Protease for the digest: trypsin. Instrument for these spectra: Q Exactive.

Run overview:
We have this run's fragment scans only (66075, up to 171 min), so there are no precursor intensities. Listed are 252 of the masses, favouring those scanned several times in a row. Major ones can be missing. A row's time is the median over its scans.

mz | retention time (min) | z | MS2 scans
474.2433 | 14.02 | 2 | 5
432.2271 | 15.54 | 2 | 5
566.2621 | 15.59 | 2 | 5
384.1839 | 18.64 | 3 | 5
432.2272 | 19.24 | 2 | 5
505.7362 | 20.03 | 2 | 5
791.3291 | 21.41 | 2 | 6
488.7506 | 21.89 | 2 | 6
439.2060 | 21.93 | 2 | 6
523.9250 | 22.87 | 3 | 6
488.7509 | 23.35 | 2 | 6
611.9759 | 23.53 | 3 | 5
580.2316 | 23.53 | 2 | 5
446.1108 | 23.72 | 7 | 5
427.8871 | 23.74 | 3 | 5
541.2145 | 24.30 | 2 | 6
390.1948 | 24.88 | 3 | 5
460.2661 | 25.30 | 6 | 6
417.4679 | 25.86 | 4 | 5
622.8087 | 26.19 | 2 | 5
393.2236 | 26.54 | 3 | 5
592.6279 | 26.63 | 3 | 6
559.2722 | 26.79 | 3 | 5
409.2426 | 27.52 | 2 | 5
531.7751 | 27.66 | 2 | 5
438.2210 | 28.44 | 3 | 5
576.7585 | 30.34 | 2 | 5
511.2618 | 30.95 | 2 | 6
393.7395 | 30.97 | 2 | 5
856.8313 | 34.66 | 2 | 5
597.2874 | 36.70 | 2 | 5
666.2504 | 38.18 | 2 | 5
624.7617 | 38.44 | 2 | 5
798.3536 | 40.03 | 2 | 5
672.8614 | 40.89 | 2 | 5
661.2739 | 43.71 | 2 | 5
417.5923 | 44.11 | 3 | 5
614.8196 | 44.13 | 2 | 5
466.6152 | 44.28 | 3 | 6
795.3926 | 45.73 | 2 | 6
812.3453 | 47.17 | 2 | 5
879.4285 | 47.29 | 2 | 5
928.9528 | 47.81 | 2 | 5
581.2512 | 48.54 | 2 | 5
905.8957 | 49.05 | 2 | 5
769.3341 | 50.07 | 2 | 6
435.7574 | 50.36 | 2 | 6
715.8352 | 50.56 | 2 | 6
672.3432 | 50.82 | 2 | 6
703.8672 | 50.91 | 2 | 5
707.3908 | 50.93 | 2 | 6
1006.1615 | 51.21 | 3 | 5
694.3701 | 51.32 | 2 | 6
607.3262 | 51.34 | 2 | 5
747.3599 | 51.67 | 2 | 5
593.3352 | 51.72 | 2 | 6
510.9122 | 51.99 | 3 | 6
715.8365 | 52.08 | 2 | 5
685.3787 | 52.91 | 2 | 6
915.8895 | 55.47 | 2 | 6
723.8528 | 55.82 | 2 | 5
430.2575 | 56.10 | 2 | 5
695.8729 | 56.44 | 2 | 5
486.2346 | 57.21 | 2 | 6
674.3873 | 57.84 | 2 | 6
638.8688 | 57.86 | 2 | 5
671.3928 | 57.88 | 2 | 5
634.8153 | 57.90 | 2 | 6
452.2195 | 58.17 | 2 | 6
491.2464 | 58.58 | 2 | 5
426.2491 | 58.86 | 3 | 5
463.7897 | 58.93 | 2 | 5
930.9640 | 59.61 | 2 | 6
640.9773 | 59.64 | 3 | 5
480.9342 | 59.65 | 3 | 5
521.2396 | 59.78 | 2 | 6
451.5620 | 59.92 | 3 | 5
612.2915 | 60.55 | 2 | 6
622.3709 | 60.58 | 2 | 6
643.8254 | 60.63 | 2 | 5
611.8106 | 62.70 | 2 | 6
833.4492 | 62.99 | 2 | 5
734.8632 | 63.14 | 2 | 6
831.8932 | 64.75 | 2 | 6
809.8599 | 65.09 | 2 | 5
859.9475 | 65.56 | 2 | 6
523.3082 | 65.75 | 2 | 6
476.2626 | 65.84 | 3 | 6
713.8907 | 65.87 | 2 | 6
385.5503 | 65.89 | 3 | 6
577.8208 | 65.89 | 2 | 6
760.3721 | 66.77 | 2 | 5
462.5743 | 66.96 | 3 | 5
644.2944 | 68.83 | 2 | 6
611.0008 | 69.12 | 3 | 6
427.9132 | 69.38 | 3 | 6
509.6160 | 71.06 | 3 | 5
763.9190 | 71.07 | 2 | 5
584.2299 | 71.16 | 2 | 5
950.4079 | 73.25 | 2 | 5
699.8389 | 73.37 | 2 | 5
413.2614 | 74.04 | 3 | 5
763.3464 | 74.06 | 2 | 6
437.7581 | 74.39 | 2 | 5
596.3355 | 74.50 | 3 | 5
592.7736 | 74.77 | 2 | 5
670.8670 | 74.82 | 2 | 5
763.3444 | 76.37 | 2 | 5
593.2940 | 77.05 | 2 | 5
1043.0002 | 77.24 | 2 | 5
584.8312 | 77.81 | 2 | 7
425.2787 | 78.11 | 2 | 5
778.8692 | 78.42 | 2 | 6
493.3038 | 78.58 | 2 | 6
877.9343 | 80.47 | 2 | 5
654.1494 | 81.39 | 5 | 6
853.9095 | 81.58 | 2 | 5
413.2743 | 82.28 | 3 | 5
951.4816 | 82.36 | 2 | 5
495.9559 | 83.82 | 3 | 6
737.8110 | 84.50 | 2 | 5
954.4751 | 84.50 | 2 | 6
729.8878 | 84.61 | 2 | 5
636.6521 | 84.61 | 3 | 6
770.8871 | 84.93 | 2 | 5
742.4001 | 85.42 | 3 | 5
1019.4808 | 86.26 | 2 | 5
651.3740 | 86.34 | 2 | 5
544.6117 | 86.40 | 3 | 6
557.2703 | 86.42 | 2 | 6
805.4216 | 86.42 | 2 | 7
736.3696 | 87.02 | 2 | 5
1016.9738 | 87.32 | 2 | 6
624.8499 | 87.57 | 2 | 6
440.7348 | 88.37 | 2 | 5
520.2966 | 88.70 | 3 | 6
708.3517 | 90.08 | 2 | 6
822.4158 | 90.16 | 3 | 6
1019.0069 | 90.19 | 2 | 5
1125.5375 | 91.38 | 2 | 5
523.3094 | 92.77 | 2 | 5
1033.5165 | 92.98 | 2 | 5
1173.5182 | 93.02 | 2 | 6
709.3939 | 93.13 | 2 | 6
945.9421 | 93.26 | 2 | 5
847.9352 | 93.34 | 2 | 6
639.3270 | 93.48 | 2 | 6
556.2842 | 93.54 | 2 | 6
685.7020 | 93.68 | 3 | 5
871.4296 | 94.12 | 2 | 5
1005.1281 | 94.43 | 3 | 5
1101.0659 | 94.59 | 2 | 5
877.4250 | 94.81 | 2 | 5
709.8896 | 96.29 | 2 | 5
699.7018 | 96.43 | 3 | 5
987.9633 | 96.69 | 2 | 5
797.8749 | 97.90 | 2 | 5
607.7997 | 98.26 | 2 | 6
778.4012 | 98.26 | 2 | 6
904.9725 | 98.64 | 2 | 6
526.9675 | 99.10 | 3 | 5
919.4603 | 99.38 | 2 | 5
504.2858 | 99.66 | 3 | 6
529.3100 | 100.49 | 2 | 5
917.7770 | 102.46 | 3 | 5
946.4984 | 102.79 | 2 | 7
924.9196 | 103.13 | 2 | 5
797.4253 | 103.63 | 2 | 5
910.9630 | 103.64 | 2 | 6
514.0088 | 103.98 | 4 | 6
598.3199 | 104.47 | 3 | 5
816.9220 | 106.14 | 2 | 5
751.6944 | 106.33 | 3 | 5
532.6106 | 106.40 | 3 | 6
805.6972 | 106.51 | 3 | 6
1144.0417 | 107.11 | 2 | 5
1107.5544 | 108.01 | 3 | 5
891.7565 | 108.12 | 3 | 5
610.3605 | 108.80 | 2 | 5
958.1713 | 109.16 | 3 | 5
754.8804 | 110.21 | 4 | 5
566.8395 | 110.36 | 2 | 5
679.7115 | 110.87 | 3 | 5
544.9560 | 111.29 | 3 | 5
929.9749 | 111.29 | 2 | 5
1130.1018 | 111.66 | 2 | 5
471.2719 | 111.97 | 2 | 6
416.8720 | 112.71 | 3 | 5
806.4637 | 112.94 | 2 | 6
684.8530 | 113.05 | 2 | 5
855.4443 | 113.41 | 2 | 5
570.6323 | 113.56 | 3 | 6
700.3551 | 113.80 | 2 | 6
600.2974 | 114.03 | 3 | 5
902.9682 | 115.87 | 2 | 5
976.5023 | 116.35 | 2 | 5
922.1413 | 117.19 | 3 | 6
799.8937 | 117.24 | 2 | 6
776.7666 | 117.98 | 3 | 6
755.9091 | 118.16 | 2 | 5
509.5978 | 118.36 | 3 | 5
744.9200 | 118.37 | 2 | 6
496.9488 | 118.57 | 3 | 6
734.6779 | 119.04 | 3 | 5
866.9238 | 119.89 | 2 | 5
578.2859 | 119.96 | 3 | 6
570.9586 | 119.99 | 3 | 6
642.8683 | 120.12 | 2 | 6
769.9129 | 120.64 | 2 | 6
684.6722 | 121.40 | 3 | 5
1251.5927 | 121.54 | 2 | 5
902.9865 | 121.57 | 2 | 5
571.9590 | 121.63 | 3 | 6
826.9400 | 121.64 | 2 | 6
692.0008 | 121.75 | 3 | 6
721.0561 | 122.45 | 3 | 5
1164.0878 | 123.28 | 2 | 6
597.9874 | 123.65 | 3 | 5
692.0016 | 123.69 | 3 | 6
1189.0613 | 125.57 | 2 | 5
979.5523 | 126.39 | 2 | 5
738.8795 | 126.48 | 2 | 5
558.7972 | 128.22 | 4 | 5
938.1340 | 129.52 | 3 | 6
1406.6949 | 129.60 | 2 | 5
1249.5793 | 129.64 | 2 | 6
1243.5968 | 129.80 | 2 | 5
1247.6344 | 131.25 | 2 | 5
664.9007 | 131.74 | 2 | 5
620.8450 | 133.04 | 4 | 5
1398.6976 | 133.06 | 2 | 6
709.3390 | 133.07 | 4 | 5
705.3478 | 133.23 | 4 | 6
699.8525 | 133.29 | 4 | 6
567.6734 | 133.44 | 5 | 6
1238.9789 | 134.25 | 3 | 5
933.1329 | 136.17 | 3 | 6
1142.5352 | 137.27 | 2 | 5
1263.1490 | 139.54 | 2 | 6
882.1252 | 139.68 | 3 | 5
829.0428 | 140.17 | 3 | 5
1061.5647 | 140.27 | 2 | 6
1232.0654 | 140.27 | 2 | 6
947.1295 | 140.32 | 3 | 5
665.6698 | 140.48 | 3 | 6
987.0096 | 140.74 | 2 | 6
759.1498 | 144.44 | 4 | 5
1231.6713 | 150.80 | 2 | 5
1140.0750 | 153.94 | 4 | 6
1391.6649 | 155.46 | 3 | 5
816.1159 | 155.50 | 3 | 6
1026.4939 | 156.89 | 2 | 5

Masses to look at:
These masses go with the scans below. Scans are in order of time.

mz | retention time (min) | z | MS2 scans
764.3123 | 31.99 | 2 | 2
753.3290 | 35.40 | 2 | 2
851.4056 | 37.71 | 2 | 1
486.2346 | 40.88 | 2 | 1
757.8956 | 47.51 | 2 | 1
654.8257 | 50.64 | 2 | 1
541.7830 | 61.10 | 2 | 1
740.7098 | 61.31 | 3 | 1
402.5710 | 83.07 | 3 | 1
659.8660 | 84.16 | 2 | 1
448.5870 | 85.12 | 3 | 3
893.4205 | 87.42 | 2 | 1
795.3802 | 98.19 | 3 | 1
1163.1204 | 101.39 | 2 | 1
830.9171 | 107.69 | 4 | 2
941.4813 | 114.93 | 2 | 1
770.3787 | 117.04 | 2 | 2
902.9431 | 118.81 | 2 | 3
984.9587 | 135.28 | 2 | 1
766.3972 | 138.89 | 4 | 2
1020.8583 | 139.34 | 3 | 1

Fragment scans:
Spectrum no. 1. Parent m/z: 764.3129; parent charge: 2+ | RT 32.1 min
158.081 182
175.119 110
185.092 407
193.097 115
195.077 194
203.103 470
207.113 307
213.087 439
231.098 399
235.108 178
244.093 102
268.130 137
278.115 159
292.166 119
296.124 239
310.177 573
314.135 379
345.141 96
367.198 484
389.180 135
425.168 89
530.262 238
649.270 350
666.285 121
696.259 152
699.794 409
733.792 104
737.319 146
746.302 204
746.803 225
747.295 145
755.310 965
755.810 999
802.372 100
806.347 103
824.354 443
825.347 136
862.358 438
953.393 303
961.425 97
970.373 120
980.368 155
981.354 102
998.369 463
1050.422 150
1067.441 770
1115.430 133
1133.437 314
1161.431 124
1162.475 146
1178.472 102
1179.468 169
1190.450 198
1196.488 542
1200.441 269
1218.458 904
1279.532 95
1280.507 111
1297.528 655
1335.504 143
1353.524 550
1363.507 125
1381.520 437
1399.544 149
Peptide matches: not identified

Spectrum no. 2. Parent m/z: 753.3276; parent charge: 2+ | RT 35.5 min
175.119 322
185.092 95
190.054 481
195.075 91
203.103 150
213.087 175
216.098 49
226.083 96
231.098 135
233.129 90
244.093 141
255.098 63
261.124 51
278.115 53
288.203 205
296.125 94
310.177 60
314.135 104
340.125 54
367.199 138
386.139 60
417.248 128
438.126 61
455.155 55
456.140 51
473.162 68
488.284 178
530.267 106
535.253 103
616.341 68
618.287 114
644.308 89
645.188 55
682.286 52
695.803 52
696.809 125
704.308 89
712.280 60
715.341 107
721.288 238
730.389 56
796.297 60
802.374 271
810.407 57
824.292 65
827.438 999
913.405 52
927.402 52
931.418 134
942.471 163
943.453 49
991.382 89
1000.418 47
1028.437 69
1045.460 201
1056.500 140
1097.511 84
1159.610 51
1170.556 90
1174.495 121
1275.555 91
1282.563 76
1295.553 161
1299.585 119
Peptide matches:
1. ETTENESANYGYK 99%
Peak annotations:
310.177: y2
367.199: y3
530.267: y4
644.308: y5
715.341: y6
802.374: y7
931.418: y8
1045.460: y9
1174.495: y10
1275.555: y11
231.098: b2
913.405: y8-H2O
1028.437: y9-NH3
213.087: b2-H2O
314.135: b3-H2O
203.103: a2

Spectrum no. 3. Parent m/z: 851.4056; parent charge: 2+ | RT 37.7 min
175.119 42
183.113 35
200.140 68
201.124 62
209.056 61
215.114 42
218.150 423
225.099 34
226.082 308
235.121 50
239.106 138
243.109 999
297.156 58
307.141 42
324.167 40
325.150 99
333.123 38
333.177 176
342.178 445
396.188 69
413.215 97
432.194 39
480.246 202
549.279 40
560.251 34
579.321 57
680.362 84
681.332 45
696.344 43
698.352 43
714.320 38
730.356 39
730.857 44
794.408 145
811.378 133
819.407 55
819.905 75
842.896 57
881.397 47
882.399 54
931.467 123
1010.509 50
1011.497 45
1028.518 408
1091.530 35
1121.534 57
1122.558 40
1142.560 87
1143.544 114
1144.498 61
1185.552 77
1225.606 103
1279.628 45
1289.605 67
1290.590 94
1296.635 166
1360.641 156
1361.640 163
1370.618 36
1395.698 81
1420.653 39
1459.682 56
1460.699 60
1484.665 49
Peptide matches:
1. NQVAM(ox)NPHNTVFDAK 99%
Peak annotations:
218.150: y2
333.177: y3
480.246: y4
579.321: y5
680.362: y6
794.408: y7
931.467: y8
1028.518: y9
1142.560: y10
1289.605: y11
1360.641: y12
730.356: y13²⁺
243.109: b2
342.178: b3
413.215: b4
560.251: b5
1484.665: b13
200.140: y2-H2O
201.124: y2-NH3
1010.509: y9-H2O
1011.497: y9-NH3
1225.606: y11-CH4SO
1296.635: y12-CH4SO
1395.698: y13-CH4SO
698.352: y13-CH4SO²⁺
225.099: b2-H2O
226.082: b2-NH3
324.167: b3-H2O
325.150: b3-NH3
396.188: b4-NH3
215.114: a2
819.407: p-CH4SO²⁺
842.896: p-NH3²⁺
235.121: internal PH
333.123: internal AM(ox)N
432.194: internal VAM(ox)N
549.279: internal PHNTV
696.344: internal PHNTVF
730.857: y13²⁺+i
819.905: p-CH4SO²⁺+i
1361.640: y12+i

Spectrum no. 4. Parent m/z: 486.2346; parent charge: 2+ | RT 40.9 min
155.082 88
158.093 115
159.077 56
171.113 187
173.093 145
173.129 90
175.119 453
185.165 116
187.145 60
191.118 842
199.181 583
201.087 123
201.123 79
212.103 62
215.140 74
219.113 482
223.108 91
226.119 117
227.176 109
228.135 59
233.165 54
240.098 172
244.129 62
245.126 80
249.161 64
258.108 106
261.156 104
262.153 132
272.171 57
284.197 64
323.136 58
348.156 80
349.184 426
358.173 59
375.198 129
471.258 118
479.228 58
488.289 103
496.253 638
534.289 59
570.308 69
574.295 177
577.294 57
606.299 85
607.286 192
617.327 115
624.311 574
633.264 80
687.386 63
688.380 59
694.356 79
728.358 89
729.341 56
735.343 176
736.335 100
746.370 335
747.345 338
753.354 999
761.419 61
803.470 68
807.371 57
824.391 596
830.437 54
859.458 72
Peptide matches:
1. FAEQFSSR 99%
Peak annotations:
175.119: y1
262.153: y2
349.184: y3
496.253: y4
624.311: y5
753.354: y6
824.391: y7
219.113: b2
348.156: b3
158.093: y1-NH3
245.126: y2-NH3
479.228: y4-NH3
606.299: y5-H2O
607.286: y5-NH3
735.343: y6-H2O
736.335: y6-NH3
807.371: y7-NH3
191.118: a2
173.093: internal AE-CO
201.087: internal AE
240.098: internal EQ-H2O
258.108: internal EQ

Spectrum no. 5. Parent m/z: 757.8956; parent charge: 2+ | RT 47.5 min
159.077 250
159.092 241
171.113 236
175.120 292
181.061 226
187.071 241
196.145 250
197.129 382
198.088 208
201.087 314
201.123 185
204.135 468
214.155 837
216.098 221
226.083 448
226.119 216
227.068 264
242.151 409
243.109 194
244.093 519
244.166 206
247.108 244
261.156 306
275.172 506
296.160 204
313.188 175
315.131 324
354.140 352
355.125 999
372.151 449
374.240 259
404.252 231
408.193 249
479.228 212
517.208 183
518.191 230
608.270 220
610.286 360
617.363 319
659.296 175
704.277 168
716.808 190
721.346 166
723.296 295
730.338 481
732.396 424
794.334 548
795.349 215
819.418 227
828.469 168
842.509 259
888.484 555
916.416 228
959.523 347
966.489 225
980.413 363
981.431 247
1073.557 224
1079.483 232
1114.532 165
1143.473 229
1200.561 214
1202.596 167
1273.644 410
Peptide matches:
1. QIAENAGVDGSVVAGK 99%
Peak annotations:
204.135: y2
275.172: y3
374.240: y4
617.363: y7
732.396: y8
888.484: y10
959.523: y11
1073.557: y12
1202.596: y13
1273.644: y14
242.151: b2
313.188: b3
296.160: b3-NH3
610.286: b6-NH3
214.155: a2
243.109: internal NAG
315.131: internal AEN
372.151: internal ENAG

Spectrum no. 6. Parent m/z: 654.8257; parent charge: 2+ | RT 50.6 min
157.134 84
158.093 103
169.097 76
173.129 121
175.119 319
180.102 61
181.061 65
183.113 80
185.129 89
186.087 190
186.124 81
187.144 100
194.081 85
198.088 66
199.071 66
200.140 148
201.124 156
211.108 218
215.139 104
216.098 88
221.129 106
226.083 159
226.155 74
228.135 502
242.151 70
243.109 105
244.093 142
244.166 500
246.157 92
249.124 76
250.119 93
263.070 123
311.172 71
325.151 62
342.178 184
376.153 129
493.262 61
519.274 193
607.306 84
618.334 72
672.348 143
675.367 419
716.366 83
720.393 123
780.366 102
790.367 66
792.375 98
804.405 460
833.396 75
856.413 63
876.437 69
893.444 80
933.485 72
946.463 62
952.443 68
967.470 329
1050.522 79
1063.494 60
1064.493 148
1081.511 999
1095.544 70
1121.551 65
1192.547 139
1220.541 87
Peptide matches:
1. VQNYEGVC(cam)IAR 99%
Peak annotations:
175.119: y1
246.157: y2
519.274: y4
675.367: y6
804.405: y7
967.470: y8
1081.511: y9
228.135: b2
342.178: b3
1063.494: b9
158.093: y1-NH3
1064.493: y9-NH3
1192.547: y10-NH3
211.108: b2-NH3
325.151: b3-NH3
200.140: a2
157.134: internal IA-CO
185.129: internal IA
243.109: internal QN

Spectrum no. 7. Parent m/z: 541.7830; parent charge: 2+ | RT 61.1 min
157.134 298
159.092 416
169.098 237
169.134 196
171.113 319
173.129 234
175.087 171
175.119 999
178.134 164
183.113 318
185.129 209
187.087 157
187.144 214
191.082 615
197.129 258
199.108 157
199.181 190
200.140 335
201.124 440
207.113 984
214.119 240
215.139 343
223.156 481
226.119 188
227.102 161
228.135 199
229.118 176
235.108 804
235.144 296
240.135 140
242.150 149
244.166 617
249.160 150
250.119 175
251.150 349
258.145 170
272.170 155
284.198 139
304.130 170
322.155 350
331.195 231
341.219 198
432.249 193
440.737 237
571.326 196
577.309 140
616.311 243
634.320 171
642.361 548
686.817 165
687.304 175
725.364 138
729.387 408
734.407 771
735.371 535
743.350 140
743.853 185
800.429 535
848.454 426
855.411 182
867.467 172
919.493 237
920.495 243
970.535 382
Peptide matches:
1. YAITW(ox)TSPK 90%
Peak annotations:
244.166: y2
331.195: y3
432.249: y4
634.320: y5
735.371: y6
848.454: y7
919.493: y8
235.108: b2
616.311: y5-H2O
207.113: a2
159.092: W immonium
920.495: y8+i

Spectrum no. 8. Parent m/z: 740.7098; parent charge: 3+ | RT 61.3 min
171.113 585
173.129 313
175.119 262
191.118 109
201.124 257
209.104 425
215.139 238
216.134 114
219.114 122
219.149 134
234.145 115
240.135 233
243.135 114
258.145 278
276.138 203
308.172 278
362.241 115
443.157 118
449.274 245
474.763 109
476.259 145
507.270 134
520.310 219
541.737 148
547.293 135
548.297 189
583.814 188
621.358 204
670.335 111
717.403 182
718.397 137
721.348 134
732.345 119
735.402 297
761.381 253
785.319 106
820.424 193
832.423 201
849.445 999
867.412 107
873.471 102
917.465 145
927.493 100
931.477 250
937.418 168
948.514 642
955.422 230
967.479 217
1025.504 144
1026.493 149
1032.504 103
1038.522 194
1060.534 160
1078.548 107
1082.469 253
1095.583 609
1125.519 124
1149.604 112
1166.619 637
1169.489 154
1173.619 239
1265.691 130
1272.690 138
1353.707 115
Peptide matches:
1. AVSIM(ox)KAC(triox)SVAFVNNTASSKK 85%
Peak annotations:
362.241: y3
449.274: y4
520.310: y5
621.358: y6
735.402: y7
849.445: y8
948.514: y9
474.763: y9²⁺
1095.583: y10
548.297: y10²⁺
1166.619: y11
583.814: y11²⁺
1265.691: y12
1025.504: y19²⁺
171.113: b2
258.145: b3
717.403: b7
955.422: b9
216.134: y4-H2O²⁺
832.423: y8-NH3
1078.548: y10-NH3
1149.604: y11-NH3
240.135: b3-H2O
937.418: b9-H2O
173.129: internal SI-CO
191.118: internal AF-CO
201.124: internal SI
219.114: internal AF
276.138: internal M(ox)K
476.259: internal SIM(ox)K

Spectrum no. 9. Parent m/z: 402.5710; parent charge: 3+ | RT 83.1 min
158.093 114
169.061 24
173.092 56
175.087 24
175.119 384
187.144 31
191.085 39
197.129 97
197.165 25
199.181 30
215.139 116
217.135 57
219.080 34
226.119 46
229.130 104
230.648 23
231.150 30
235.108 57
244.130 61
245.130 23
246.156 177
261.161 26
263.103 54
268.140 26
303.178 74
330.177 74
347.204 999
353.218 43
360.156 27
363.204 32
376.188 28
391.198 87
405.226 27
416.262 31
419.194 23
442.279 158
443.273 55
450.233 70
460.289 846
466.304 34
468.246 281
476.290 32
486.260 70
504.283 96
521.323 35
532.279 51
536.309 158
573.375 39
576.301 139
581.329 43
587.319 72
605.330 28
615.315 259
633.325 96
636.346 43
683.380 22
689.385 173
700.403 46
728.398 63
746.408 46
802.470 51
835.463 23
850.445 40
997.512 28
Peptide matches:
1. EIKDFLLTAR 99%
Peak annotations:
175.119: y1
246.156: y2
347.204: y3
460.289: y4
230.648: y4²⁺
573.375: y5
835.463: y7
486.260: b4
633.325: b5
746.408: b6
158.093: y1-NH3
229.130: y2-NH3
330.177: y3-NH3
442.279: y4-H2O
353.218: b3-H2O
468.246: b4-H2O
615.315: b5-H2O
728.398: b6-H2O
215.139: a2
605.330: a5
173.092: internal TA
235.108: internal DF-CO
244.130: internal KD
261.161: internal FL
263.103: internal DF
376.188: internal DFL
391.198: internal KDF
504.283: internal IKDF

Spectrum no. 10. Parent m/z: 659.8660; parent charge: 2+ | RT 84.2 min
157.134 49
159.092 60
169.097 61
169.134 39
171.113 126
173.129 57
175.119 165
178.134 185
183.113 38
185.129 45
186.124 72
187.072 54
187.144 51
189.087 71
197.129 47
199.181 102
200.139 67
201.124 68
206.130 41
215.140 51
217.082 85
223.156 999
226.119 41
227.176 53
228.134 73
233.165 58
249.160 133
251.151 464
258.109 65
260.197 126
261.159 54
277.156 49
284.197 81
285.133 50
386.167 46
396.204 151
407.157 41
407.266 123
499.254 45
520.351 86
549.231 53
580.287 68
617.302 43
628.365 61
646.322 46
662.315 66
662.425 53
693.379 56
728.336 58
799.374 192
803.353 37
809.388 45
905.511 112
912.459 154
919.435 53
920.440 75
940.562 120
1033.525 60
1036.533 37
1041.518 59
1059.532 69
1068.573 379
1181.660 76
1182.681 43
Peptide matches:
1. HIYGADAALFLK 99%
Peak annotations:
260.197: y2
407.266: y3
520.351: y4
662.425: y6
905.511: y9
1068.573: y10
1181.660: y11
251.151: b2
728.336: b7
799.374: b8
912.459: b9
1059.532: b10
396.204: b3-H2O
1041.518: b10-H2O
223.156: a2
157.134: internal AL-CO
185.129: internal AL
187.072: internal AD
233.165: internal LF-CO
249.160: internal IY-CO
258.109: internal ADA
261.159: internal LF
277.156: internal IY
407.157: internal YGAD

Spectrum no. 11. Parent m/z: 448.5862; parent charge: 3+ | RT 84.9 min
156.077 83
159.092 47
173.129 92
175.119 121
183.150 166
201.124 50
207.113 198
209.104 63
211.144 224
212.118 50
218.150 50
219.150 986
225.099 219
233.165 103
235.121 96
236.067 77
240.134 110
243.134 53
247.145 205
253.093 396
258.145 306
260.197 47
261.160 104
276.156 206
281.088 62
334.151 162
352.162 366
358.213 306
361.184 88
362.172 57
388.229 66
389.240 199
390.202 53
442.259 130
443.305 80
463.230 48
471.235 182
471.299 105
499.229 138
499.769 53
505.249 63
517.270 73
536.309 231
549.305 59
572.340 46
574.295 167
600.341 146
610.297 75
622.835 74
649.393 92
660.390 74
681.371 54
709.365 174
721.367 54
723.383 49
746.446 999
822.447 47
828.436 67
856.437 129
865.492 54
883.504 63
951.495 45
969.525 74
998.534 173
Peptide matches:
1. VFVDHPLFLEK 99%
Peak annotations:
276.156: y2
389.240: y3
536.309: y4
649.393: y5
746.446: y6
883.504: y7
442.259: y7²⁺
998.534: y8
499.769: y8²⁺
549.305: y9²⁺
622.835: y10²⁺
247.145: b2
258.145: y2-H2O
865.492: y7-H2O
219.150: a2
183.150: internal PL-CO
211.144: internal PL
225.099: internal DH-CO
233.165: internal LF-CO
235.121: internal HP
243.134: internal LE
253.093: internal DH
261.160: internal LF
352.162: internal VDH
358.213: internal PLF
362.172: internal FVD
390.202: internal FLE
463.230: internal DHPL
471.299: internal PLFL
499.229: internal FVDH
600.341: internal PLFLE

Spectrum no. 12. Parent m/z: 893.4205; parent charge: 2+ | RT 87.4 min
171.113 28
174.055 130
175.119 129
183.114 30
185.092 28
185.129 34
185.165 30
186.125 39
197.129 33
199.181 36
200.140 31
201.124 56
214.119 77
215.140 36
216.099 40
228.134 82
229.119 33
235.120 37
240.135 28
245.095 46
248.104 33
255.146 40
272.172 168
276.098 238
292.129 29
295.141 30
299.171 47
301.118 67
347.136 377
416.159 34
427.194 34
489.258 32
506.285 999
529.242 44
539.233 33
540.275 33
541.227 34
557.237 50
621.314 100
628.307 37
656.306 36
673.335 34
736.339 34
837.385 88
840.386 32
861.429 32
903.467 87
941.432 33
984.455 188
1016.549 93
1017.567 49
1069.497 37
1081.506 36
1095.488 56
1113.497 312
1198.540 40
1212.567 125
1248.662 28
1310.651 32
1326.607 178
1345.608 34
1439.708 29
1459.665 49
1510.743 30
Peptide matches:
1. GW(diox)ALNVEFTDDPHPR 90%
Peak annotations:
175.119: y1
272.172: y2
506.285: y4
621.314: y5
736.339: y6
837.385: y7
984.455: y8
1113.497: y9
1212.567: y10
1326.607: y11
1510.743: y13
276.098: b2
347.136: b3
673.335: b6
255.146: y2-NH3
489.258: y4-NH3
1095.488: y9-H2O
557.237: b5-NH3
656.306: b6-NH3
248.104: a2
185.129: internal AL
186.125: internal NV-CO
200.140: internal LN-CO
201.124: internal VE-CO
214.119: internal NV
228.134: internal LN
229.119: internal VE
235.120: internal PH
299.171: internal ALN

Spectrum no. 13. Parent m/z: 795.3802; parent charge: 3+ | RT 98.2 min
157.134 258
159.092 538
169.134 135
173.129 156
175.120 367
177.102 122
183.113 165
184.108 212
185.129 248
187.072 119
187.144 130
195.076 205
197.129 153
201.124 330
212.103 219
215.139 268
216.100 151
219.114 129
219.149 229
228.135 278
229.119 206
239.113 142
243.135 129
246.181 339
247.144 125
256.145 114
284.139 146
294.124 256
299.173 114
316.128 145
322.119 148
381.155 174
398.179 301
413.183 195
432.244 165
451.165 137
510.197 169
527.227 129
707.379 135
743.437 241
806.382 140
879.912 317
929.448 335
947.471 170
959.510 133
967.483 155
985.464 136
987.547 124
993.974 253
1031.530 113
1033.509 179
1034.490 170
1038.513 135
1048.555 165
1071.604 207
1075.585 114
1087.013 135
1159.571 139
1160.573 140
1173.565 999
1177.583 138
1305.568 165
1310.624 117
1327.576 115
Peptide matches:
1. NPWEVFAETHPEGTEVEGEVK 99%
Peak annotations:
246.181: y2
432.244: y4
947.471: y9
1173.565: y11
1310.624: y12
806.382: y15²⁺
879.912: y16²⁺
929.448: y17²⁺
993.974: y18²⁺
1087.013: y19²⁺
212.103: b2
398.179: b3
527.227: b4
985.464: y18-NH3²⁺
195.076: b2-NH3
381.155: b3-NH3
510.197: b4-NH3
184.108: a2
413.183: internal PWE
159.092: W immonium

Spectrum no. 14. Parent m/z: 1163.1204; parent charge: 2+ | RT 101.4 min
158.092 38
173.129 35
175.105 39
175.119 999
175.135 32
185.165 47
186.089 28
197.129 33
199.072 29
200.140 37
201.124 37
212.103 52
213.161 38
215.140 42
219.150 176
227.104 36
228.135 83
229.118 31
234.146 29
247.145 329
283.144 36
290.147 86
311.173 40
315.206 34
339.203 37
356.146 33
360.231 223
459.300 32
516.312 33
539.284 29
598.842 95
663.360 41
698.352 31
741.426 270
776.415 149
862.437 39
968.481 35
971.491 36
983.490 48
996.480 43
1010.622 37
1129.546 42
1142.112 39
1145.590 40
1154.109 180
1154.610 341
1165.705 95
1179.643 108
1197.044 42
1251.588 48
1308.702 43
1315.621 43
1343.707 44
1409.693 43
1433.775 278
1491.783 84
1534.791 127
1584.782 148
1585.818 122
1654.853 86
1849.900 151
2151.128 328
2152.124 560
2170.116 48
Peptide matches:
1. FVLVGSGNPEEGELRPQLLDR 99%
Peak annotations:
175.119: y1
290.147: y2
741.426: y6
1010.622: y8
598.842: y10²⁺
663.360: y11²⁺
776.415: y13²⁺
983.490: y18²⁺
247.145: b2
360.231: b3
459.300: b4
516.312: b5
1129.546: b11
1315.621: b13
1584.782: b15
2151.128: b20
158.092: y1-NH3
1179.643: y10-NH3
1308.702: y11-NH3
1534.791: y13-NH3
1849.900: y17-NH3
219.150: a2
1154.109: p-H2O²⁺
1154.610: p-NH3²⁺
185.165: internal VL-CO
201.124: internal LD-CO
212.103: internal NP
213.161: internal VL
227.104: internal PE
229.118: internal LD
339.203: internal PQL
356.146: internal PEE
2152.124: b20+i

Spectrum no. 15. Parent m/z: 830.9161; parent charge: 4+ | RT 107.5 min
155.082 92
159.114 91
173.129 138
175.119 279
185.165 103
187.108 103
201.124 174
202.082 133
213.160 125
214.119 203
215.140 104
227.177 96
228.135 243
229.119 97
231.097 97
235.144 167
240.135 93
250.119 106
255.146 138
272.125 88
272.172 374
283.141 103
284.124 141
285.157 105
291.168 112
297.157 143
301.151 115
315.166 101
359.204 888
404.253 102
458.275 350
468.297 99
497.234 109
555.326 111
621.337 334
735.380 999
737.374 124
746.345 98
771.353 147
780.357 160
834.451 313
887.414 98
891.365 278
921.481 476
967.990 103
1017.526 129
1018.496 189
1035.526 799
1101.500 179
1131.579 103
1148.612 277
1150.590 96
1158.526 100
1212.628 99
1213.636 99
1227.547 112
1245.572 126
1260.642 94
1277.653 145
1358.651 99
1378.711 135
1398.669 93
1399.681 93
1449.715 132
Peptide matches:
1. AAEYM(ox)THAPLGSLNSVGGVATEINSVNYVSPR 98%
Peak annotations:
175.119: y1
272.172: y2
359.204: y3
458.275: y4
621.337: y5
735.380: y6
834.451: y7
921.481: y8
1035.526: y9
1148.612: y10
1277.653: y11
1378.711: y12
272.125: b3
891.365: b8
1101.500: b10
1158.526: b11
1245.572: b12
1358.651: b13
780.357: b15²⁺
255.146: y2-NH3
1017.526: y9-H2O
1018.496: y9-NH3
1131.579: y10-NH3
1227.547: b12-H2O
771.353: b15-H2O²⁺
159.114: internal SV-CO
173.129: internal SL-CO
187.108: internal SV
201.124: internal SL
202.082: internal NS
214.119: internal VN
228.135: internal LN
231.097: internal TE
283.141: internal NSV-H2O
285.157: internal GGVA
297.157: internal SLN-H2O
301.151: internal NSV
315.166: internal SLN

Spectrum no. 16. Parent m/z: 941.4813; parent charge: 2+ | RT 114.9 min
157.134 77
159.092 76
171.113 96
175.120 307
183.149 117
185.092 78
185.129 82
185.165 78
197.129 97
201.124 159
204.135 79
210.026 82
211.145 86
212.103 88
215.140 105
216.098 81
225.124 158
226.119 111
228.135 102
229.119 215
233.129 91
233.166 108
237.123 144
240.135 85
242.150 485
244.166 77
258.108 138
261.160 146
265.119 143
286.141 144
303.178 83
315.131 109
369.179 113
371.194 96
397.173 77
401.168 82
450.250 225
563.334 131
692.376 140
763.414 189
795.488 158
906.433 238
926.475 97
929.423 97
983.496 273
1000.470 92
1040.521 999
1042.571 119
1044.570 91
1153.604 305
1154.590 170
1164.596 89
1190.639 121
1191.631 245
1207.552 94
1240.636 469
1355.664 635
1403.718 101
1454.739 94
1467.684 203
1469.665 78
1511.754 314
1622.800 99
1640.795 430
Peptide matches:
1. IQEGVDSLGGYAEIFQR 99%
Peak annotations:
175.120: y1
303.178: y2
450.250: y3
563.334: y4
692.376: y5
763.414: y6
926.475: y7
983.496: y8
1040.521: y9
1153.604: y10
1240.636: y11
1355.664: y12
1454.739: y13
1511.754: y14
1640.795: y15
242.150: b2
371.194: b3
1622.800: y15-H2O
225.124: b2-NH3
171.113: internal LG
201.124: internal SL
228.135: internal LGG
233.166: internal IF-CO
258.108: internal QE
261.160: internal IF
286.141: internal EGV
315.131: internal QEG
401.168: internal EGVD

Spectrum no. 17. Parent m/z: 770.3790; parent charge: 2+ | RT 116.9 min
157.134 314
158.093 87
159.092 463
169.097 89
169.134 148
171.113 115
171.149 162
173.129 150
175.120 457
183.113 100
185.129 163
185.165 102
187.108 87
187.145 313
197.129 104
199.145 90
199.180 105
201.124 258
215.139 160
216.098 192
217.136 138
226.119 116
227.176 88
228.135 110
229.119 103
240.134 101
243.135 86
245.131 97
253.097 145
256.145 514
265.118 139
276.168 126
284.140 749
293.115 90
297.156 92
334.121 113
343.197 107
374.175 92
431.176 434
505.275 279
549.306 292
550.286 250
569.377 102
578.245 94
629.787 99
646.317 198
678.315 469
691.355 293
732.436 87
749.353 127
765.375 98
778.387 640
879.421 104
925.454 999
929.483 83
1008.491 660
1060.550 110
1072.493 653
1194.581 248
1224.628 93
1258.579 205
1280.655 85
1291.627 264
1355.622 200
Peptide matches:
1. AIPWM(ox)FAW(ox)TQTR 25%
Peak annotations:
175.120: y1
276.168: y2
505.275: y4
778.387: y6
925.454: y7
1072.493: y8
1258.579: y9
629.787: y9²⁺
1355.622: y10
678.315: y10²⁺
185.129: b2
158.093: y1-NH3
1008.491: y8-CH4SO
1291.627: y10-CH4SO
646.317: y10-CH4SO²⁺
157.134: a2
431.176: internal PWM(ox)
578.245: internal PWM(ox)F
159.092: W immonium

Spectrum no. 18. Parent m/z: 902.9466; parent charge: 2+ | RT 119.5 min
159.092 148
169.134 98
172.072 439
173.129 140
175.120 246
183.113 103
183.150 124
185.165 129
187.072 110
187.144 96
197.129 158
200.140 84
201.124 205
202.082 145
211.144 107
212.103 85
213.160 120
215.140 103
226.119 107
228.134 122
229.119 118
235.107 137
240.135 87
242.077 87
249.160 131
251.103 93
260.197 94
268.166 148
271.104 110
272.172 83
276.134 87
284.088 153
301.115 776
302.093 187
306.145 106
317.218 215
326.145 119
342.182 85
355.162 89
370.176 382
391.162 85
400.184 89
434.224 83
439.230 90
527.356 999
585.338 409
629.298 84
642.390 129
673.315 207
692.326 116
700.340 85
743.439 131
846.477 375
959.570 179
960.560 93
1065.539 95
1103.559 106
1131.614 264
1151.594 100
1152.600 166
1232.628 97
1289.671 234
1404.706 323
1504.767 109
Peptide matches: unassigned

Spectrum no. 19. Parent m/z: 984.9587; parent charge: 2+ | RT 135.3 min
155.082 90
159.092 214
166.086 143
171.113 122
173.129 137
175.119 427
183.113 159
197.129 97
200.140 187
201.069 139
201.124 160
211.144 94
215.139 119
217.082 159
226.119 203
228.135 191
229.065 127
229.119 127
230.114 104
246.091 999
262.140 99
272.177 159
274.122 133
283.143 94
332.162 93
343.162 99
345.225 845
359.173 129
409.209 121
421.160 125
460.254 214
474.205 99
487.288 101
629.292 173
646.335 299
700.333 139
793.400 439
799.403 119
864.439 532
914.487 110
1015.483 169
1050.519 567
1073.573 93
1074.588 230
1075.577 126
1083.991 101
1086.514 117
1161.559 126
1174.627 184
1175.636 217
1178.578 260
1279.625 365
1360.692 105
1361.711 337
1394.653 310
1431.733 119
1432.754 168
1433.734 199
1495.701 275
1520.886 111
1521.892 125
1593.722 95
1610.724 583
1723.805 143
Peptide matches:
1. MNIDTDTQWAFWD(me)GVR 65%
2. MNIDTDTQWAFWDGVR(me) 5%
These differ only in where the modification sits.
Peak annotations for the first candidate:
175.119: y1
460.254: y4
646.335: y5
793.400: y6
864.439: y7
1050.519: y8
1178.578: y9
1279.625: y10
1394.653: y11
1495.701: y12
1610.724: y13
1723.805: y14
246.091: b2
359.173: b3
474.205: b4
1161.559: y9-NH3
229.065: b2-NH3
200.140: internal NI-CO
201.124: internal ID-CO
217.082: internal DT
228.135: internal NI
229.119: internal ID
230.114: internal TQ
343.162: internal NID
159.092: W immonium

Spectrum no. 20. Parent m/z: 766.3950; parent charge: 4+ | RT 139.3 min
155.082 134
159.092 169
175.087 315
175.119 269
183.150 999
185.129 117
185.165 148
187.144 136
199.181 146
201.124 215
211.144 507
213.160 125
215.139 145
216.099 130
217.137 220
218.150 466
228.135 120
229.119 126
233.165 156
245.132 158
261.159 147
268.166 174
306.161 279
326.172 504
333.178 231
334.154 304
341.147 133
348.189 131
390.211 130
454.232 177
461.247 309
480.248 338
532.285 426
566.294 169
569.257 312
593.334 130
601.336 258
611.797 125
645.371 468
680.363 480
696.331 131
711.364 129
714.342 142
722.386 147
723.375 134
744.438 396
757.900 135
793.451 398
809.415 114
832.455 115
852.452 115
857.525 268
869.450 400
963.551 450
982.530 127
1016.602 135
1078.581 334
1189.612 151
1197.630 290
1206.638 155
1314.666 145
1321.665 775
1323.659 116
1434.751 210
Peptide matches:
1. EQTLNQILTEMDGFEGNP(ox)GIIVIAATNR at M+2 55%
2. EQTLNQILTEM(ox)DGFEGNPGIIVIAATNR at M+2 30%
These differ only in where the modification sits.
Peak annotations for the first candidate:
175.119: y1
390.211: y3
461.247: y4
532.285: y5
645.371: y6
744.438: y7
857.525: y8
714.342: b6
341.147: b3-H2O
454.232: b4-H2O
569.257: b5-NH3
696.331: b6-H2O
809.415: b7-H2O

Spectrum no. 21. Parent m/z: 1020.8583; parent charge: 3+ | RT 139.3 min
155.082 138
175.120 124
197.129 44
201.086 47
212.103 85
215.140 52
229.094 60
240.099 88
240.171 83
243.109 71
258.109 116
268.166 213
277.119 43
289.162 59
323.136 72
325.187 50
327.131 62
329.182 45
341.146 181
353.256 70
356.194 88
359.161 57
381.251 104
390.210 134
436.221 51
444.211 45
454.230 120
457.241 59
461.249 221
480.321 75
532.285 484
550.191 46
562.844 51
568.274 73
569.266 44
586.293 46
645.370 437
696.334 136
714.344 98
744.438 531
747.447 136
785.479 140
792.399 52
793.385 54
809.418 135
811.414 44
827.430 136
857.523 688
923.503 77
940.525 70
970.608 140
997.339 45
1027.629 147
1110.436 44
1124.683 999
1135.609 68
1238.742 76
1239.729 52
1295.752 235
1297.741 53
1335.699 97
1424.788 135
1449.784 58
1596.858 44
Peptide matches:
1. EQTLNQILTEM(ox)DGFEGNPGIIVIAATNR 99%
Peak annotations:
175.120: y1
289.162: y2
390.210: y3
461.249: y4
532.285: y5
645.370: y6
744.438: y7
857.523: y8
970.608: y9
1027.629: y10
1124.683: y11
562.844: y11²⁺
1295.752: y13
1424.788: y14
258.109: b2
359.161: b3
714.344: b6
827.430: b7
240.099: b2-H2O
341.146: b3-H2O
454.230: b4-H2O
568.274: b5-H2O
696.334: b6-H2O
809.418: b7-H2O
155.082: internal PG
197.129: internal TL-H2O
212.103: internal NP
215.140: internal TL
243.109: internal NQ
268.166: internal PGI
277.119: internal FE
329.182: internal TLN
356.194: internal LNQ
381.251: internal PGII
457.241: internal QTLN
480.321: internal PGIIV

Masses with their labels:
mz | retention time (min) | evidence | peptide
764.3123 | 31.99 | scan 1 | no label
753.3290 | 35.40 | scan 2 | ETTENESANYGYK
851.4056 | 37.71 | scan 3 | NQVAM(ox)NPHNTVFDAK
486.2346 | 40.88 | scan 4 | FAEQFSSR
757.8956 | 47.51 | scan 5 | QIAENAGVDGSVVAGK
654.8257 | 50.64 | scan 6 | VQNYEGVC(cam)IAR
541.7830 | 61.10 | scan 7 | YAITW(ox)TSPK
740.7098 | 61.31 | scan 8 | AVSIM(ox)KAC(triox)SVAFVNNTASSKK
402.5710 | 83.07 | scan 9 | EIKDFLLTAR
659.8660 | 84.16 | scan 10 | HIYGADAALFLK
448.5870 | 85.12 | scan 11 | VFVDHPLFLEK
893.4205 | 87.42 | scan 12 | GW(diox)ALNVEFTDDPHPR
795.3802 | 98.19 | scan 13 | NPWEVFAETHPEGTEVEGEVK
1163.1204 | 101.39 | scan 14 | FVLVGSGNPEEGELRPQLLDR
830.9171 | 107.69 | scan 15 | AAEYM(ox)THAPLGSLNSVGGVATEINSVNYVSPR
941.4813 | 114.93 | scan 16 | IQEGVDSLGGYAEIFQR
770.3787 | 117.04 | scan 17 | AIPWM(ox)FAW(ox)TQTR (only a guess)
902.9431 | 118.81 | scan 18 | no label
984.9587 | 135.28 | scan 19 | MNIDTDTQWAFWD(me)GVR (uncertain)
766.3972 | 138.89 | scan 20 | EQTLNQILTEMDGFEGNP(ox)GIIVIAATNR at M+2 (site uncertain)
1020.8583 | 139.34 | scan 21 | EQTLNQILTEM(ox)DGFEGNPGIIVIAATNR